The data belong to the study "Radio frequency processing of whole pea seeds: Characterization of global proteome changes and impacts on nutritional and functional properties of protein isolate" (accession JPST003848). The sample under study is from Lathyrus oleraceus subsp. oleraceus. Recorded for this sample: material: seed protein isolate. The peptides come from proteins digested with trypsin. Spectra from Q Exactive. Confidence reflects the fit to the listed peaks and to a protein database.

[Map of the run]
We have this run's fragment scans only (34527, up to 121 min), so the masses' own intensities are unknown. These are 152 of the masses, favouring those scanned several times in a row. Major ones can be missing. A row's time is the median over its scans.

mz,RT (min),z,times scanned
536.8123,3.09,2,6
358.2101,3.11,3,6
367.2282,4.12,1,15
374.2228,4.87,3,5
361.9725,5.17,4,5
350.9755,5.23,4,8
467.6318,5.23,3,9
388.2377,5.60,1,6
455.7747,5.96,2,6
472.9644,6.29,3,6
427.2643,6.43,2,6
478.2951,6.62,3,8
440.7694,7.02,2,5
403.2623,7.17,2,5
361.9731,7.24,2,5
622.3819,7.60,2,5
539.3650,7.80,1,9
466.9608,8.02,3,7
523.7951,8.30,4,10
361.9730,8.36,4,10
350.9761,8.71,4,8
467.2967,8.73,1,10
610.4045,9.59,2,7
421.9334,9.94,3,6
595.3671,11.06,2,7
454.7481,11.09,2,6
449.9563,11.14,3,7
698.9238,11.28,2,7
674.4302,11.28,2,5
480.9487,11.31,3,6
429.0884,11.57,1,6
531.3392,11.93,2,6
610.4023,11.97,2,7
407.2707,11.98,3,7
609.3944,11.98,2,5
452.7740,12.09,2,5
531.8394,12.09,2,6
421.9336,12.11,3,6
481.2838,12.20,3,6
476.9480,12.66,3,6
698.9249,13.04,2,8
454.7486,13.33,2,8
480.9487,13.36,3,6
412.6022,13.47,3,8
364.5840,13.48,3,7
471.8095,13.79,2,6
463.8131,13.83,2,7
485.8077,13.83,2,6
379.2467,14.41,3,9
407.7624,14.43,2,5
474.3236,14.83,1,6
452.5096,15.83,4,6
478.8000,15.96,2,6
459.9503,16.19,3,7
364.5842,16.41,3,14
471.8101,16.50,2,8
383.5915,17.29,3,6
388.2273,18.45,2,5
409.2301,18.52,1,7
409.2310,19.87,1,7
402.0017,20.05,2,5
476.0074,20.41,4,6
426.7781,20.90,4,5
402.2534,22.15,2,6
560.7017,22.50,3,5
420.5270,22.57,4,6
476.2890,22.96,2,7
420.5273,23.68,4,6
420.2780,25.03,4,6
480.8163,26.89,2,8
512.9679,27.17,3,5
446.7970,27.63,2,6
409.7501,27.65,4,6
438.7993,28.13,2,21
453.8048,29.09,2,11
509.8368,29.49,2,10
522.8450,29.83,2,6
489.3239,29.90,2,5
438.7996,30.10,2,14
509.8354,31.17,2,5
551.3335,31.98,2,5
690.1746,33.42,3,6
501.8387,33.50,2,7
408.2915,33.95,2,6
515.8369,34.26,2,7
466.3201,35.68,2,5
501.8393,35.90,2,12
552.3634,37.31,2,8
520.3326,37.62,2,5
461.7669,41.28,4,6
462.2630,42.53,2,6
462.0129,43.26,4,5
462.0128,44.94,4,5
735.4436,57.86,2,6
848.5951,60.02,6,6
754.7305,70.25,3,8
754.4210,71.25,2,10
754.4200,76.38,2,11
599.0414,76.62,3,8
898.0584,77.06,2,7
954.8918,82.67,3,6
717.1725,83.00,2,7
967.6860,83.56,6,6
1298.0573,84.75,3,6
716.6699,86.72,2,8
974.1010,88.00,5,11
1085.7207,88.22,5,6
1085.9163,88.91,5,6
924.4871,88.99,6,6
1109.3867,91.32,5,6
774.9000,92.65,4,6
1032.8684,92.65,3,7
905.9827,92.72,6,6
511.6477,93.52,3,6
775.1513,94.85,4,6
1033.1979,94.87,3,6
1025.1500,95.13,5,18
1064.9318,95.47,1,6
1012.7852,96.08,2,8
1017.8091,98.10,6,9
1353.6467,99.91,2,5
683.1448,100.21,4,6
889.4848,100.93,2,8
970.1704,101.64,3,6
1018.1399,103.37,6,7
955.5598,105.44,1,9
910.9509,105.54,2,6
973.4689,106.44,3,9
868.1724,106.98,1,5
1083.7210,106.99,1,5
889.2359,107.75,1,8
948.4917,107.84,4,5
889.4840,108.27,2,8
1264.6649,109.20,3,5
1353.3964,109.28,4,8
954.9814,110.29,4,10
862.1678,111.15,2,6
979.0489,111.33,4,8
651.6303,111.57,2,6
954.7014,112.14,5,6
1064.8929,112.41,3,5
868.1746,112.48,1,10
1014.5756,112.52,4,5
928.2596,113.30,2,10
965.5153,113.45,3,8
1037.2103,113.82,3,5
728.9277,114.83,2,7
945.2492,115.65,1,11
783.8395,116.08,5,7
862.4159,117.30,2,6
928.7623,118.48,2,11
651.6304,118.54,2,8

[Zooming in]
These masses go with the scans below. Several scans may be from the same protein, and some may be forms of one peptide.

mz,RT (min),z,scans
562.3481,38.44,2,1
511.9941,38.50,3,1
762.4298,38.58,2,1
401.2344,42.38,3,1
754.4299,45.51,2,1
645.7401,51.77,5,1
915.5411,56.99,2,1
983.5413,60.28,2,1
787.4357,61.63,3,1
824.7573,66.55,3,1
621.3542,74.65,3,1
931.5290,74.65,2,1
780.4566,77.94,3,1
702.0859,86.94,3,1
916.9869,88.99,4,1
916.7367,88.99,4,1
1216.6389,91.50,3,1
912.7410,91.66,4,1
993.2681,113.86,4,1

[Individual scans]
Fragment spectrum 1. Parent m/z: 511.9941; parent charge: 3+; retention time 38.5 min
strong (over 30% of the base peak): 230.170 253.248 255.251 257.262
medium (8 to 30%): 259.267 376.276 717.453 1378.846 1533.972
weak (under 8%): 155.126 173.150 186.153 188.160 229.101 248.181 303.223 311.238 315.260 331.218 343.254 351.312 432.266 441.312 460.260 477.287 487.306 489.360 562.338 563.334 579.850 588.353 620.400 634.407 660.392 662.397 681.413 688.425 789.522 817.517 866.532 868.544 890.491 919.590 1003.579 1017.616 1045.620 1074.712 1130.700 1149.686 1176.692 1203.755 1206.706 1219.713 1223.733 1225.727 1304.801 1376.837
Assignment: [+229.1629]-TEK[+229.1629]PMLK[+229.1629] (strong, 90%)
Source protein: 60S ribosomal protein L8-3 (KIW84_033644, A0A9D4XWB9)
Ions assigned: 376.276 (y1 +K[+229.1629]), 489.360 (y2 +L), 620.400 (y3 +M), 717.453 (y4 +P), 1074.712 (y5 +K[+229.1629]), 1203.755 (y6 +E), 331.218 (b1 +[+229.1629]-T), 460.260 (b2 +E), 817.517 (b3 +K[+229.1629]), 1045.620 (b5 +PM), 579.850 (b6++ +L), 303.223 (a1), 432.266 (a2), 789.522 (a3), 1017.616 (a5), 1533.972 (precursor), 230.170 (whole tag)

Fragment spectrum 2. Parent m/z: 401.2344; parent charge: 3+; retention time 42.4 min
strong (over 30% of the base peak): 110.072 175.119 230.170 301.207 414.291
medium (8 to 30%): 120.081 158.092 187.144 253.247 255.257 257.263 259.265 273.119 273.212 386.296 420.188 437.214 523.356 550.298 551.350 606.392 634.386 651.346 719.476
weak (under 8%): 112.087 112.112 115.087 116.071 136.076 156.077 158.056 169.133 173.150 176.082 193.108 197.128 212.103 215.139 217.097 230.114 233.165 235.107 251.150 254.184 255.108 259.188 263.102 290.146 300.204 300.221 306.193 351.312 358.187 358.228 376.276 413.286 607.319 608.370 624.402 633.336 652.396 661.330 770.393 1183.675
Assignment: [+229.1629]-ALHTIFDR (very strong, 99%)
Source protein: Succinate dehydrogenase subunit 5, mitochondrial (KIW84_060315, A0A9D5A0T2)
Ions assigned: 175.119 (y1 +R), 290.146 (y2 +D), 437.214 (y3 +F), 550.298 (y4 +I), 651.346 (y5 +T), 301.207 (b1 +[+229.1629]-A), 414.291 (b2 +L), 551.350 (b3 +H), 652.396 (b4 +T), 158.092 (y1-NH3), 273.119 (y2-NH3), 420.188 (y3-NH3), 633.336 (y5-H2O), 770.393 (y6-H2O), 634.386 (b4-H2O), 273.212 (a1), 386.296 (a2), 523.356 (a3), 624.402 (a4), 187.144 (int(TI-CO)), 197.128 (int(TI-H2O)), 215.139 (int(TI)), 235.107 (int(FD-CO)), 251.150 (int(LH)), 263.102 (int(FD)), 110.072 (imm. H), 112.087 (imm. R-NH3), 120.081 (imm. F), 230.170 (whole tag)

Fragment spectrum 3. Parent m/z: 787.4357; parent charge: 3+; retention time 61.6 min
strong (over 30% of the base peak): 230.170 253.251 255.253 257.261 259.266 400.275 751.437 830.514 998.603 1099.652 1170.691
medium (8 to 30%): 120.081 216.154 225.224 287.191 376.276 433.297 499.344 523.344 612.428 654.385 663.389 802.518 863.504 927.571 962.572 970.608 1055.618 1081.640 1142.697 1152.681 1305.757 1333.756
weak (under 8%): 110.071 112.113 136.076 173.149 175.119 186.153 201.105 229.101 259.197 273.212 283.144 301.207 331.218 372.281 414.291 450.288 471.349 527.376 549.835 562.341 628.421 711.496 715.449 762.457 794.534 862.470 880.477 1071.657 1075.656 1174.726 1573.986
Assignment: [+229.1629]-EK[+229.1629]NPATAYFEPMFK[+229.1629] (very strong, 99%)
Source protein: Soyasapogenol B glucuronide galactosyltransferase (KIW84_034061, A0A9D4Y1Q5)
Ions assigned: 376.276 (y1 +K[+229.1629]), 523.344 (y2 +F), 654.385 (y3 +M), 751.437 (y4 +P), 880.477 (y5 +E), 830.514 (b3 +[+229.1629]-EK[+229.1629]N), 927.571 (b4 +P), 998.603 (b5 +A), 1099.652 (b6 +T), 1170.691 (b7 +A), 1333.756 (b8 +Y), 862.470 (y5-H2O), 1081.640 (b6-H2O), 1152.681 (b7-H2O), 331.218 (a1), 802.518 (a3), 970.608 (a5), 1071.657 (a6), 1142.697 (a7), 1305.757 (a8), 120.081 (imm. F), 136.076 (imm. Y), 230.170 (whole tag)

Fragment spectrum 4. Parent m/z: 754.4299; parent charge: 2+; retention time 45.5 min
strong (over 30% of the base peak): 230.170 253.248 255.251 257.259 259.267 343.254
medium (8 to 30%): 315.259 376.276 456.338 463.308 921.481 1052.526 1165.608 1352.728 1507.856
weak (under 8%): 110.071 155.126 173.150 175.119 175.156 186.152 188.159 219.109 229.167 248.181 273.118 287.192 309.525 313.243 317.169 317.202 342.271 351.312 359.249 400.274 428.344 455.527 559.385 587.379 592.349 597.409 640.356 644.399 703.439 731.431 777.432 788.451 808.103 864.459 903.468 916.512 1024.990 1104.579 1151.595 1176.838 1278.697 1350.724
Assignment: [+229.1629]-ILMGSGQESK[+229.1629] (very strong, 99%)
Source protein: Soyasapogenol B glucuronide galactosyltransferase (KIW84_034061, A0A9D4Y1Q5)
Ions assigned: 376.276 (y1 +K[+229.1629]), 463.308 (y2 +S), 592.349 (y3 +E), 777.432 (y5 +GQ), 864.459 (y6 +S), 921.481 (y7 +G), 1052.526 (y8 +M), 1165.608 (y9 +L), 343.254 (b1 +[+229.1629]-I), 456.338 (b2 +L), 587.379 (b3 +M), 644.399 (b4 +G), 731.431 (b5 +S), 788.451 (b6 +G), 916.512 (b7 +Q), 359.249 (y1-NH3), 903.468 (y7-H2O), 315.259 (a1), 428.344 (a2), 559.385 (a3), 703.439 (a5), 1507.856 (precursor), 273.118 (int(SGQ)), 230.170 (whole tag)

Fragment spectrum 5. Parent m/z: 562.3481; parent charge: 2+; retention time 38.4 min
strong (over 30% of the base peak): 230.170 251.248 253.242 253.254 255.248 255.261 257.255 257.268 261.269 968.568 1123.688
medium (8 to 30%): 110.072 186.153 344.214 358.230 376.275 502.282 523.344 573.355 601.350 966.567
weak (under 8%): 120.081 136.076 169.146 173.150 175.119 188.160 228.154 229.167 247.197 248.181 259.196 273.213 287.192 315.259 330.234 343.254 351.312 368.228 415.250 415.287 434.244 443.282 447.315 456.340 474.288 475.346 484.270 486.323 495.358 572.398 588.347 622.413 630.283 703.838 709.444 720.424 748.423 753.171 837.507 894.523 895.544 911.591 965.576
Assignment: [+229.1629]-GAGSVFK[+229.1629] (strong, 90%)
Source protein: 60S ribosomal protein L8-3 (KIW84_033644, A0A9D4XWB9)
Ions assigned: 376.275 (y1 +K[+229.1629]), 523.344 (y2 +F), 622.413 (y3 +V), 709.444 (y4 +S), 837.507 (y6 +AG), 287.192 (b1 +[+229.1629]-G), 358.230 (b2 +A), 415.250 (b3 +G), 502.282 (b4 +S), 601.350 (b5 +V), 748.423 (b6 +F), 484.270 (b4-H2O), 259.196 (a1), 330.234 (a2), 474.288 (a4), 573.355 (a5), 720.424 (a6), 1123.688 (precursor), 120.081 (imm. F), 230.170 (whole tag)

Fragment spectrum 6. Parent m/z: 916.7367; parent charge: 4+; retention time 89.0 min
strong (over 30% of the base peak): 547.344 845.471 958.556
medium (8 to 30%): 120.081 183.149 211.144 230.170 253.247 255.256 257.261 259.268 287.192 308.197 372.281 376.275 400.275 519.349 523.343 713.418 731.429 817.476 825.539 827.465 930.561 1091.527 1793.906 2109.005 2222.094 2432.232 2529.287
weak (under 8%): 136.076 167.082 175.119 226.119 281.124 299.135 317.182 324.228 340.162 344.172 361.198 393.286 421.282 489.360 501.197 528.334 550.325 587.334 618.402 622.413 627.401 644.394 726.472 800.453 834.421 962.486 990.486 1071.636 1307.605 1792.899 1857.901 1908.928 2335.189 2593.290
Assignment: [+229.1629]-GIFPSNIIPPLIEADK[+229.1629]ETDEQNYLM[+15.9949]WR (strong, 90%)
Source protein: CAF17 C-terminal domain-containing protein (KIW84_012080, A0A9D5GW63)
Ions assigned: 175.119 (y1 +R), 361.198 (y2 +W), 1857.901 (y12), 2593.290 (y19), 287.192 (b1 +[+229.1629]-G), 400.275 (b2 +I), 547.344 (b3 +F), 644.394 (b4 +P), 731.429 (b5 +S), 845.471 (b6 +N), 958.556 (b7 +I), 1071.636 (b8 +I), 344.172 (y2-NH3), 834.421 (y6-CH4SO), 962.486 (y7-CH4SO), 1091.527 (y8-CH4SO), 1307.605 (y10-CH4SO), 1793.906 (y12-CH4SO), 1908.928 (y13-CH4SO), 2109.005 (y15-CH4SO), 2222.094 (y16-CH4SO), 2335.189 (y17-CH4SO), 2432.232 (y18-CH4SO), 2529.287 (y19-CH4SO), 713.418 (b5-H2O), 827.465 (b6-H2O), 372.281 (a2), 519.349 (a3), 817.476 (a6), 930.561 (a7), 183.149 (int(IP-CO)), 211.144 (int(IP)), 281.124 (int(PSN-H2O)), 299.135 (int(PSN)), 308.197 (int(IPP)), 324.228 (int(IIP)), 421.282 (int(IIPP)), 550.325 (int(PPLIE)), 120.081 (imm. F), 136.076 (imm. Y), 230.170 (whole tag)

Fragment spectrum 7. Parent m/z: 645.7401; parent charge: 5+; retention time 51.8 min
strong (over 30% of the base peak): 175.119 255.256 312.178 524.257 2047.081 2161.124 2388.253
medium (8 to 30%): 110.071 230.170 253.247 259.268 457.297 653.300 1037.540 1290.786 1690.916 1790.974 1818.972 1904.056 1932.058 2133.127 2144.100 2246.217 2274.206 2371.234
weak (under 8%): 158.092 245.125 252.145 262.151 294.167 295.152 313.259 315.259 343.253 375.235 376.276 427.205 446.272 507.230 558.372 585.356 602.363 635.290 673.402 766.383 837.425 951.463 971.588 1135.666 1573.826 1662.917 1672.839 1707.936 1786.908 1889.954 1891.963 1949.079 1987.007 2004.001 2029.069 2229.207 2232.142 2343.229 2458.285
Assignment: not identified

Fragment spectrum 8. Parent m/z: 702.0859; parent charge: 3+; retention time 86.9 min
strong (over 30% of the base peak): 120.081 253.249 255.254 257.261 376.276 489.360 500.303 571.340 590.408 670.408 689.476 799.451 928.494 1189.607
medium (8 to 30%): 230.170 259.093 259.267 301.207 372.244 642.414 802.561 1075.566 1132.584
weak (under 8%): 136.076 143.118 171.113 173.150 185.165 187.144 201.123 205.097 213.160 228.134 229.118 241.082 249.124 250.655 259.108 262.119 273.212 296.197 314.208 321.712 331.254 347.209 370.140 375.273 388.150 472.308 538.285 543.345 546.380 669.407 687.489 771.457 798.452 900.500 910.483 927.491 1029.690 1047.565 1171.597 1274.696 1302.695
Assignment: [+229.1629]-AAQAVEEFGGILVTLK[+229.1629] (very strong, 99%)
Source protein: Succinate dehydrogenase subunit 5, mitochondrial (KIW84_060315, A0A9D5A0T2)
Ions assigned: 376.276 (y1 +K[+229.1629]), 489.360 (y2 +L), 590.408 (y3 +T), 689.476 (y4 +V), 802.561 (y5 +L), 1029.690 (y8 +GGI), 301.207 (b1 +[+229.1629]-A), 372.244 (b2 +A), 500.303 (b3 +Q), 571.340 (b4 +A), 670.408 (b5 +V), 799.451 (b6 +E), 928.494 (b7 +E), 1075.566 (b8 +F), 1132.584 (b9 +G), 1189.607 (b10 +G), 1302.695 (b11 +I), 910.483 (b7-H2O), 1171.597 (b10-H2O), 273.212 (a1), 472.308 (a3), 543.345 (a4), 642.414 (a5), 771.457 (a6), 900.500 (a7), 1047.565 (a8), 1274.696 (a11), 143.118 (int(AV-CO)), 171.113 (int(AV)), 185.165 (int(LV-CO)), 201.123 (int(VT)), 205.097 (int(FG)), 213.160 (int(LV)), 228.134 (int(GGI)), 229.118 (int(VE)), 241.082 (int(EE-H2O)), 259.093 (int(EE)), 262.119 (int(FGG)), 296.197 (int(LVT-H2O)), 314.208 (int(LVT)), 120.081 (imm. F), 230.170 (whole tag)

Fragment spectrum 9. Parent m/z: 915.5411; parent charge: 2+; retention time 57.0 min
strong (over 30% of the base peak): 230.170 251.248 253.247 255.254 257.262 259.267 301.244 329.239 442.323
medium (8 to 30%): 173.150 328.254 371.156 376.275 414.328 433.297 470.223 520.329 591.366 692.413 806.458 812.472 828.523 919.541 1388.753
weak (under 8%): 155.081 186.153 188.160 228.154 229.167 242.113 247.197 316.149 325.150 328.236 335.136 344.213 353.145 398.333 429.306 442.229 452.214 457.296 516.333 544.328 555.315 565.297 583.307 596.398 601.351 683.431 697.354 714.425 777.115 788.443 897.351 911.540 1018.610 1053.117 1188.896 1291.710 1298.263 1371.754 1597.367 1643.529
Assignment: [+229.1629]-VIPGSEVINTASGK[+229.1629] (very strong, 99%)
Source protein: CAF17 C-terminal domain-containing protein (KIW84_012080, A0A9D5GW63)
Ions assigned: 376.275 (y1 +K[+229.1629]), 433.297 (y2 +G), 520.329 (y3 +S), 591.366 (y4 +A), 692.413 (y5 +T), 806.458 (y6 +N), 919.541 (y7 +I), 1018.610 (y8 +V), 1291.710 (y11 +GSE), 1388.753 (y12 +P), 329.239 (b1 +[+229.1629]-V), 442.323 (b2 +I), 596.398 (b4 +PG), 683.431 (b5 +S), 812.472 (b6 +E), 911.540 (b7 +V), 788.443 (y6-H2O), 301.244 (a1), 414.328 (a2), 155.081 (int(PG)), 242.113 (int(PGS)), 316.149 (int(SEV)), 371.156 (int(PGSE)), 470.223 (int(PGSEV)), 583.307 (int(PGSEVI)), 230.170 (whole tag)

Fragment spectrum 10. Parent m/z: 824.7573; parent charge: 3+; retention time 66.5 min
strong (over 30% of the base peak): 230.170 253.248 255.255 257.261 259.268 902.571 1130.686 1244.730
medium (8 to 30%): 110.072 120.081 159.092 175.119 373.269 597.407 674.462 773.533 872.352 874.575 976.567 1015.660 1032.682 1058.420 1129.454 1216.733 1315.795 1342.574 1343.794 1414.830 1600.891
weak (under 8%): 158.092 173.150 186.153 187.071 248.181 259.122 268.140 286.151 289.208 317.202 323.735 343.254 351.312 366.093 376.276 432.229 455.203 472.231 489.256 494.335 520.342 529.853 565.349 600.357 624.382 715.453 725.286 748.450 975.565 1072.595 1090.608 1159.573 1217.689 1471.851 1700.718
Assignment: [+229.1629]-SK[+229.1629]VEIDNVAGEFSC[+45.9877]WQR (strong, 90%)
Source protein: CAF17 C-terminal domain-containing protein (KIW84_012080, A0A9D5GW63)
Ions assigned: 175.119 (y1 +R), 489.256 (y3 +WQ), 725.286 (y5 +SC[+45.9877]), 872.352 (y6 +F), 1058.420 (y8 +GE), 1129.454 (y9 +A), 1342.574 (y11 +NV), 317.202 (b1 +[+229.1629]-S), 674.462 (b2 +K[+229.1629]), 773.533 (b3 +V), 902.571 (b4 +E), 1015.660 (b5 +I), 1130.686 (b6 +D), 1244.730 (b7 +N), 1343.794 (b8 +V), 1414.830 (b9 +A), 1471.851 (b10 +G), 1600.891 (b11 +E), 158.092 (y1-NH3), 286.151 (y2-NH3), 472.231 (y3-NH3), 289.208 (a1), 874.575 (a4), 1216.733 (a7), 1315.795 (a8), 187.071 (int(GE)), 120.081 (imm. F), 159.092 (imm. W), 230.170 (whole tag)

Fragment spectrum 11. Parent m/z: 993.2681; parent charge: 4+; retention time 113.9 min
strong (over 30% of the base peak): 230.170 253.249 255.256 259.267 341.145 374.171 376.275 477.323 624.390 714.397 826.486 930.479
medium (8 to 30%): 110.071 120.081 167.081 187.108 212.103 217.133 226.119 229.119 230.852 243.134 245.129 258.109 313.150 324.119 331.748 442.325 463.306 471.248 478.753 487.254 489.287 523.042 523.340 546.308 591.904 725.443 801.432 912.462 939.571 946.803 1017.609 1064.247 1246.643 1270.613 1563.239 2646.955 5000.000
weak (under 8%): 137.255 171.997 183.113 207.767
Assignment: [+229.1629]-TGTGPASEPNEPFELFADVDASVLDELLTTFTK[+229.1629] (strong, 90%)
Source protein: CAF17 C-terminal domain-containing protein (KIW84_012080, A0A9D5GW63)
Ions assigned: 376.275 (y1 +K[+229.1629]), 477.323 (y2 +T), 624.390 (y3 +F), 725.443 (y4 +T), 826.486 (y5 +T), 939.571 (y6 +L), 489.287 (b3 +[+229.1629]-TGT), 546.308 (b4 +G), 714.397 (b6 +PA), 801.432 (b7 +S), 930.479 (b8 +E), 1270.613 (b11 +PNE), 912.462 (b8-H2O), 187.108 (int(SV)), 212.103 (int(PN)), 217.133 (int(PF-CO)), 226.119 (int(GPA)), 229.119 (int(LD)), 243.134 (int(EL)), 245.129 (int(PF)), 313.150 (int(GTGP)), 341.145 (int(EPN)), 374.171 (int(EPF)), 471.248 (int(LDEL)), 487.254 (int(PFEL)), 120.081 (imm. F), 230.170 (whole tag)

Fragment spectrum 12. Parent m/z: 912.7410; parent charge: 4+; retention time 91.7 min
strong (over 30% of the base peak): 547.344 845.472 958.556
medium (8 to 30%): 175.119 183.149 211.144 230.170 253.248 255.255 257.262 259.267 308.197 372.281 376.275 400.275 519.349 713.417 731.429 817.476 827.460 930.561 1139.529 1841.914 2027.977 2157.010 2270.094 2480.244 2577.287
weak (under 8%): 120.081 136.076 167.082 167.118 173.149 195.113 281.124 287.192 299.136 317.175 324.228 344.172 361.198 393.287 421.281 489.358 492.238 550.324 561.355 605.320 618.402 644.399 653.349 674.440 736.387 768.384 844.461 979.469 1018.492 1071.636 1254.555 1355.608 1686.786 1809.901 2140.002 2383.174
Relative to scan 6, this peptide measures about 15.98 Da lighter. The peaks in common include that scan's b3, b4, b5, b6, b7, b8, y1 and y2. Moved by the same mass: that scan's y12 to 1841.914, y19 to 2577.287.
Assignment: [+229.1629]-GIFPSNIIPPLIEADK[+229.1629]ETDEQNYLMWR (very strong, 99%)
Source protein: CAF17 C-terminal domain-containing protein (KIW84_012080, A0A9D5GW63)
Ions assigned: 175.119 (y1 +R), 361.198 (y2 +W), 492.238 (y3 +M), 605.320 (y4 +L), 768.384 (y5 +Y), 1139.529 (y8 +EQN), 1254.555 (y9 +D), 1355.608 (y10 +T), 1841.914 (y12 +K[+229.1629]E), 2027.977 (y14 +AD), 2157.010 (y15 +E), 2270.094 (y16 +I), 2383.174 (y17 +L), 2480.244 (y18 +P), 2577.287 (y19 +P), 287.192 (b1 +[+229.1629]-G), 400.275 (b2 +I), 547.344 (b3 +F), 644.399 (b4 +P), 731.429 (b5 +S), 845.472 (b6 +N), 958.556 (b7 +I), 1071.636 (b8 +I), 344.172 (y2-NH3), 2140.002 (y15-NH3), 713.417 (b5-H2O), 827.460 (b6-H2O), 372.281 (a2), 519.349 (a3), 817.476 (a6), 930.561 (a7), 167.118 (int(PP-CO)), 183.149 (int(IP-CO)), 195.113 (int(PP)), 211.144 (int(IP)), 281.124 (int(PSN-H2O)), 299.136 (int(PSN)), 308.197 (int(IPP)), 324.228 (int(IIP)), 421.281 (int(IIPP)), 550.324 (int(PPLIE)), 120.081 (imm. F), 136.076 (imm. Y), 230.170 (whole tag)

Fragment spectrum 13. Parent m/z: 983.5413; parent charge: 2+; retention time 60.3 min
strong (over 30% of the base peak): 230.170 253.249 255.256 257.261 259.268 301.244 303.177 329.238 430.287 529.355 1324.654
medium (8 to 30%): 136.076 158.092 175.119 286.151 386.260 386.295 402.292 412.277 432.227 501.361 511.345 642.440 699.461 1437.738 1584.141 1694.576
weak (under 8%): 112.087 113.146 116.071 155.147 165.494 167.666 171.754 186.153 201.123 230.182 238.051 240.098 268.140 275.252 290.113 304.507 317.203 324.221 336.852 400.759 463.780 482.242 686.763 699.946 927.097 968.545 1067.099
Assignment: [+229.1629]-VTVLGTSGLAGSYVEQR (very strong, 99%)
Source protein: Succinate dehydrogenase subunit 5, mitochondrial (KIW84_060315, A0A9D5A0T2)
Ions assigned: 175.119 (y1 +R), 303.177 (y2 +Q), 1324.654 (y13), 1437.738 (y14 +L), 329.238 (b1 +[+229.1629]-V), 430.287 (b2 +T), 529.355 (b3 +V), 642.440 (b4 +L), 699.461 (b5 +G), 158.092 (y1-NH3), 286.151 (y2-NH3), 412.277 (b2-H2O), 511.345 (b3-H2O), 301.244 (a1), 402.292 (a2), 501.361 (a3), 201.123 (int(TV)), 112.087 (imm. R-NH3), 136.076 (imm. Y), 230.170 (whole tag)

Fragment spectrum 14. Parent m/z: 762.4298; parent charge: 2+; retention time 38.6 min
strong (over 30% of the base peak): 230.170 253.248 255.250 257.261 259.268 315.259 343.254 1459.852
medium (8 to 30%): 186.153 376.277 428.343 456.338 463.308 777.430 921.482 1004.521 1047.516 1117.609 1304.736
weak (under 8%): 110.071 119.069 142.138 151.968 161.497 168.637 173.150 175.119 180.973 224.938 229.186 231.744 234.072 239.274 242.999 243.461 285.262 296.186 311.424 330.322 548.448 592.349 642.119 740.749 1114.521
Relative to scan 4, this peptide measures about 16.00 Da heavier. Shared peaks include scan 4's b1, b2, y1, y2, y3, y5 and y7.
Assignment: [+229.1629]-ILM[+15.9949]GSGQESK[+229.1629] (very strong, 99%)
Source protein: Soyasapogenol B glucuronide galactosyltransferase (KIW84_034061, A0A9D4Y1Q5)
Ions assigned: 376.277 (y1 +K[+229.1629]), 463.308 (y2 +S), 592.349 (y3 +E), 777.430 (y5 +GQ), 921.482 (y7 +GS), 343.254 (b1 +[+229.1629]-I), 456.338 (b2 +L), 1004.521 (y8-CH4SO), 1117.609 (y9-CH4SO), 315.259 (a1), 428.343 (a2), 230.170 (whole tag)

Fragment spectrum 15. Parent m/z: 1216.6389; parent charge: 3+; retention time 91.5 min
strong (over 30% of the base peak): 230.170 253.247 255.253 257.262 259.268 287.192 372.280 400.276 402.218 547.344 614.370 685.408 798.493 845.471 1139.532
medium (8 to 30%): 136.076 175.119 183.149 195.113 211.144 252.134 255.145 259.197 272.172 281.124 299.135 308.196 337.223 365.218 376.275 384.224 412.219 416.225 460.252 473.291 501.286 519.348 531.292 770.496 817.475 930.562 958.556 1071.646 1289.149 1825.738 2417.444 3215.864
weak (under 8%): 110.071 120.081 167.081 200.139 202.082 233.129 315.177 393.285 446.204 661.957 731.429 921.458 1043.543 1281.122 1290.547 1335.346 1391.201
Same neutral mass as scan 12, in a different charge state and at about the same time. Recurring here: scan 12's b2, b3, b5, b6, b7, b8, y1 and y8.
Assignment: [+229.1629]-GIFPSNIIPPLIEADK[+229.1629]ETDEQNYLMWR (strong, 90%)
Source protein: CAF17 C-terminal domain-containing protein (KIW84_012080, A0A9D5GW63)
Ions assigned: 175.119 (y1 +R), 1139.532 (y8), 921.458 (y12++), 1289.149 (y19++), 287.192 (b1 +[+229.1629]-G), 400.276 (b2 +I), 547.344 (b3 +F), 731.429 (b5 +PS), 845.471 (b6 +N), 958.556 (b7 +I), 1071.646 (b8 +I), 259.197 (a1), 372.280 (a2), 519.348 (a3), 817.475 (a6), 930.562 (a7), 281.124 (int(PSN-H2O)), 299.135 (int(PSN)), 308.196 (int(IPP)), 412.219 (int(PSNI)), 446.204 (int(FPSN)), 120.081 (imm. F), 136.076 (imm. Y), 230.170 (whole tag)

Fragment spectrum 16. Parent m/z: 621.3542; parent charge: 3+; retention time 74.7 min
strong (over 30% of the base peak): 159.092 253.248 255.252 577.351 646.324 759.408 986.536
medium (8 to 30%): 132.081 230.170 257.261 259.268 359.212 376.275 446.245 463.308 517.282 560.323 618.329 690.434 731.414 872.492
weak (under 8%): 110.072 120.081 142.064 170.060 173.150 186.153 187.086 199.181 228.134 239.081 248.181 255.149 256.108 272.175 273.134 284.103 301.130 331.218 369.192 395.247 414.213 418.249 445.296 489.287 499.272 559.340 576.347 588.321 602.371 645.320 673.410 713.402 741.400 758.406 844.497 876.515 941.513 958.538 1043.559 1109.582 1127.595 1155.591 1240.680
Assignment: [+229.1629]-ESAELLNWLNSK[+229.1629] (very strong, 99%)
Source protein: Soyasapogenol B glucuronide galactosyltransferase (KIW84_034061, A0A9D4Y1Q5)
Ions assigned: 376.275 (y1 +K[+229.1629]), 463.308 (y2 +S), 577.351 (y3 +N), 690.434 (y4 +L), 876.515 (y5 +W), 359.212 (b1 +[+229.1629]-E), 446.245 (b2 +S), 517.282 (b3 +A), 646.324 (b4 +E), 759.408 (b5 +L), 872.492 (b6 +L), 986.536 (b7 +N), 445.296 (y2-H2O), 559.340 (y3-H2O), 560.323 (y3-NH3), 673.410 (y4-NH3), 499.272 (b3-H2O), 741.400 (b5-H2O), 1155.591 (b8-NH3), 331.218 (a1), 418.249 (a2), 489.287 (a3), 618.329 (a4), 731.414 (a5), 844.497 (a6), 958.538 (a7), 228.134 (int(LN)), 273.134 (int(NW-CO)), 301.130 (int(NW)), 414.213 (int(LNW)), 159.092 (imm. W), 230.170 (whole tag)

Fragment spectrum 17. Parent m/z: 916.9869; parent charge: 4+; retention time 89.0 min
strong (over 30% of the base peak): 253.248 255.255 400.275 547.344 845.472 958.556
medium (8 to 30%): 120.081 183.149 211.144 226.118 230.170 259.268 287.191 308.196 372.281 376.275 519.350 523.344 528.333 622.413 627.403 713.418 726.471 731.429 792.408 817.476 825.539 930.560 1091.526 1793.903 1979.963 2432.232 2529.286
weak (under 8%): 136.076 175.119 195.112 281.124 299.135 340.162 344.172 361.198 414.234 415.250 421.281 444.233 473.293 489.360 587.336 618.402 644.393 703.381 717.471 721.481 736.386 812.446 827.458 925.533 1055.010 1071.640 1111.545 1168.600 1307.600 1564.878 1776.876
Assignment: [+229.1629]-GIFPSNIIPPLIEADK[+229.1629]ETDEQNYLM[+15.9949]WR picked at isotope +1 (moderate, 70%) / [+229.1629]-GIFPSNIIP[+15.9949]PLIEADK[+229.1629]ETDEQNYLMWR picked at isotope +1 (very weak, 5%) / [+229.1629]-GIFPSNIIPP[+15.9949]LIEADK[+229.1629]ETDEQNYLMWR picked at isotope +1 (very weak, 5%) / something else (very weak, 20%)
Source protein: CAF17 C-terminal domain-containing protein (KIW84_012080, A0A9D5GW63)
Ions assigned (top candidate): 175.119 (y1 +R), 361.198 (y2 +W), 287.191 (b1 +[+229.1629]-G), 400.275 (b2 +I), 547.344 (b3 +F), 644.393 (b4 +P), 731.429 (b5 +S), 845.472 (b6 +N), 958.556 (b7 +I), 1071.640 (b8 +I), 344.172 (y2-NH3), 444.233 (y3-CH4SO), 1091.526 (y8-CH4SO), 1307.600 (y10-CH4SO), 1793.903 (y12-CH4SO), 1979.963 (y14-CH4SO), 2432.232 (y18-CH4SO), 2529.286 (y19-CH4SO), 713.418 (b5-H2O), 827.458 (b6-H2O), 372.281 (a2), 519.350 (a3), 817.476 (a6), 930.560 (a7), 183.149 (int(IP-CO)), 195.112 (int(PP)), 211.144 (int(IP)), 281.124 (int(PSN-H2O)), 299.135 (int(PSN)), 308.196 (int(IPP)), 421.281 (int(IIPP)), 473.293 (int(DK[+229.1629])), 703.381 (int(DK[+229.1629]ET)), 120.081 (imm. F), 136.076 (imm. Y), 230.170 (whole tag)

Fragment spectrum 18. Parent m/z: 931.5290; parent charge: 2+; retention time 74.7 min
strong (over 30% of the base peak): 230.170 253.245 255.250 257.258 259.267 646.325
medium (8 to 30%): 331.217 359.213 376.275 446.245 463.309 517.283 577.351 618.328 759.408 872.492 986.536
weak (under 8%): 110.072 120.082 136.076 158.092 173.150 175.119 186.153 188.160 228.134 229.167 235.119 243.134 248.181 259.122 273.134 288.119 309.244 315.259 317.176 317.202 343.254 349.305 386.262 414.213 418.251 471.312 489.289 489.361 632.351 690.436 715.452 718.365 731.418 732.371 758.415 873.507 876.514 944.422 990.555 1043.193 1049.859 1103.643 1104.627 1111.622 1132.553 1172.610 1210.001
The same neutral mass as scan 16, at another charge and at about the same time. Shared peaks include that scan's b5, b6, b7, y1, y2, y3, y4 and y5.
Assignment: [+229.1629]-ESAELLNWLNSK[+229.1629] (very strong, 99%)
Source protein: Soyasapogenol B glucuronide galactosyltransferase (KIW84_034061, A0A9D4Y1Q5)
Ions assigned: 376.275 (y1 +K[+229.1629]), 463.309 (y2 +S), 577.351 (y3 +N), 690.436 (y4 +L), 876.514 (y5 +W), 990.555 (y6 +N), 1103.643 (y7 +L), 359.213 (b1 +[+229.1629]-E), 446.245 (b2 +S), 517.283 (b3 +A), 646.325 (b4 +E), 759.408 (b5 +L), 872.492 (b6 +L), 986.536 (b7 +N), 1172.610 (b8 +W), 331.217 (a1), 418.251 (a2), 489.289 (a3), 618.328 (a4), 731.418 (a5), 288.119 (int(SAE)), 414.213 (int(LNW)), 230.170 (whole tag)

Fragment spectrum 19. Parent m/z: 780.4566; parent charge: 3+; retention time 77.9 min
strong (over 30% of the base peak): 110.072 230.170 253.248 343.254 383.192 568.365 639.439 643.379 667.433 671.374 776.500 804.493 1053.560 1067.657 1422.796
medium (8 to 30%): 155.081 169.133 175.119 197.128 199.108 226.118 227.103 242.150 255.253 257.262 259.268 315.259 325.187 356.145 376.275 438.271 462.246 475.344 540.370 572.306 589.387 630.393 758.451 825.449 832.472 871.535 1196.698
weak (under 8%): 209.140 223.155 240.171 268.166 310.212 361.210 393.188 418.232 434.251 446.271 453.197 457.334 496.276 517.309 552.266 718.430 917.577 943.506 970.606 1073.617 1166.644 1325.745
Assignment: [+229.1629]-IPQVHIPEEPVLQIASAIR (strong, 90%)
Source protein: Reticulon-like protein (KIW84_070796, A0A9D4VHQ6)
Ions assigned: 175.119 (y1 +R), 446.271 (y4 +SAI), 517.309 (y5 +A), 630.393 (y6 +I), 758.451 (y7 +Q), 871.535 (y8 +L), 970.606 (y9 +V), 1067.657 (y10 +P), 1196.698 (y11 +E), 1325.745 (y12 +E), 1422.796 (y13 +P), 343.254 (b1 +[+229.1629]-I), 568.365 (b3 +PQ), 667.433 (b4 +V), 804.493 (b5 +H), 917.577 (b6 +I), 315.259 (a1), 540.370 (a3), 639.439 (a4), 776.500 (a5), 169.133 (int(PV-CO)), 197.128 (int(PV)), 199.108 (int(PE-CO)), 226.118 (int(PQ)), 227.103 (int(PE)), 242.150 (int(LQ)), 310.212 (int(PVL)), 325.187 (int(PQV)), 356.145 (int(PEE)), 438.271 (int(PVLQ)), 453.197 (int(PEEP)), 462.246 (int(PQVH)), 552.266 (int(PEEPV)), 110.072 (imm. H), 230.170 (whole tag)

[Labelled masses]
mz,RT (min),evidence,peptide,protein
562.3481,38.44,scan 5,[+229.1629]-GAGSVFK[+229.1629],60S ribosomal protein L8-3 (A0A9D4XWB9)
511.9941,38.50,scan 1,[+229.1629]-TEK[+229.1629]PMLK[+229.1629],60S ribosomal protein L8-3 (A0A9D4XWB9)
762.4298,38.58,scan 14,[+229.1629]-ILM[+15.9949]GSGQESK[+229.1629],Soyasapogenol B glucuronide galactosyltransferase (A0A9D4Y1Q5)
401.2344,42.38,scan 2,[+229.1629]-ALHTIFDR,"Succinate dehydrogenase subunit 5, mitochondrial (A0A9D5A0T2)"
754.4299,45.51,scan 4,[+229.1629]-ILMGSGQESK[+229.1629],Soyasapogenol B glucuronide galactosyltransferase (A0A9D4Y1Q5)
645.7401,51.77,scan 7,unassigned,-
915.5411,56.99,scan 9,[+229.1629]-VIPGSEVINTASGK[+229.1629],CAF17 C-terminal domain-containing protein (A0A9D5GW63)
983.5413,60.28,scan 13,[+229.1629]-VTVLGTSGLAGSYVEQR,"Succinate dehydrogenase subunit 5, mitochondrial (A0A9D5A0T2)"
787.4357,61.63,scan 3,[+229.1629]-EK[+229.1629]NPATAYFEPMFK[+229.1629],Soyasapogenol B glucuronide galactosyltransferase (A0A9D4Y1Q5)
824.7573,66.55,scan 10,[+229.1629]-SK[+229.1629]VEIDNVAGEFSC[+45.9877]WQR,CAF17 C-terminal domain-containing protein (A0A9D5GW63)
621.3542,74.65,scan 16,[+229.1629]-ESAELLNWLNSK[+229.1629],Soyasapogenol B glucuronide galactosyltransferase (A0A9D4Y1Q5)
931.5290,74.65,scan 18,[+229.1629]-ESAELLNWLNSK[+229.1629],Soyasapogenol B glucuronide galactosyltransferase (A0A9D4Y1Q5)
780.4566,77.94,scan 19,[+229.1629]-IPQVHIPEEPVLQIASAIR,Reticulon-like protein (A0A9D4VHQ6)
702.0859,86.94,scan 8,[+229.1629]-AAQAVEEFGGILVTLK[+229.1629],"Succinate dehydrogenase subunit 5, mitochondrial (A0A9D5A0T2)"
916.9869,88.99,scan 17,[+229.1629]-GIFPSNIIPPLIEADK[+229.1629]ETDEQNYLM[+15.9949]WR picked at isotope +1 (site uncertain),CAF17 C-terminal domain-containing protein (A0A9D5GW63)
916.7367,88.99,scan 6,[+229.1629]-GIFPSNIIPPLIEADK[+229.1629]ETDEQNYLM[+15.9949]WR,CAF17 C-terminal domain-containing protein (A0A9D5GW63)
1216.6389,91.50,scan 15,[+229.1629]-GIFPSNIIPPLIEADK[+229.1629]ETDEQNYLMWR,CAF17 C-terminal domain-containing protein (A0A9D5GW63)
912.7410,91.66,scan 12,[+229.1629]-GIFPSNIIPPLIEADK[+229.1629]ETDEQNYLMWR,CAF17 C-terminal domain-containing protein (A0A9D5GW63)
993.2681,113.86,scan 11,[+229.1629]-TGTGPASEPNEPFELFADVDASVLDELLTTFTK[+229.1629],CAF17 C-terminal domain-containing protein (A0A9D5GW63)

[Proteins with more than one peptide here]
- Scans 1 and 5: 2 peptides of 60S ribosomal protein L8-3 (KIW84_033644, A0A9D4XWB9). These scans cover residues 11-17 and 175-181 of its 259 residues.
- Scans 2, 8 and 13: 3 peptides of Succinate dehydrogenase subunit 5, mitochondrial (KIW84_060315, A0A9D5A0T2). These scans cover residues 131-146, 170-177 and 268-284 of its 285 residues.
- Scans 3, 4, 14, 16 and 18: 3 peptides of Soyasapogenol B glucuronide galactosyltransferase (KIW84_034061, A0A9D4Y1Q5). These scans cover residues 199-212, 273-284 and 443-452 of its 500 residues.
- Scans 6, 9, 10, 11, 12, 15 and 17: 4 peptides of CAF17 C-terminal domain-containing protein (KIW84_012080, A0A9D5GW63). These scans cover residues 115-147, 152-168, 224-250 and 323-336 of its 398 residues.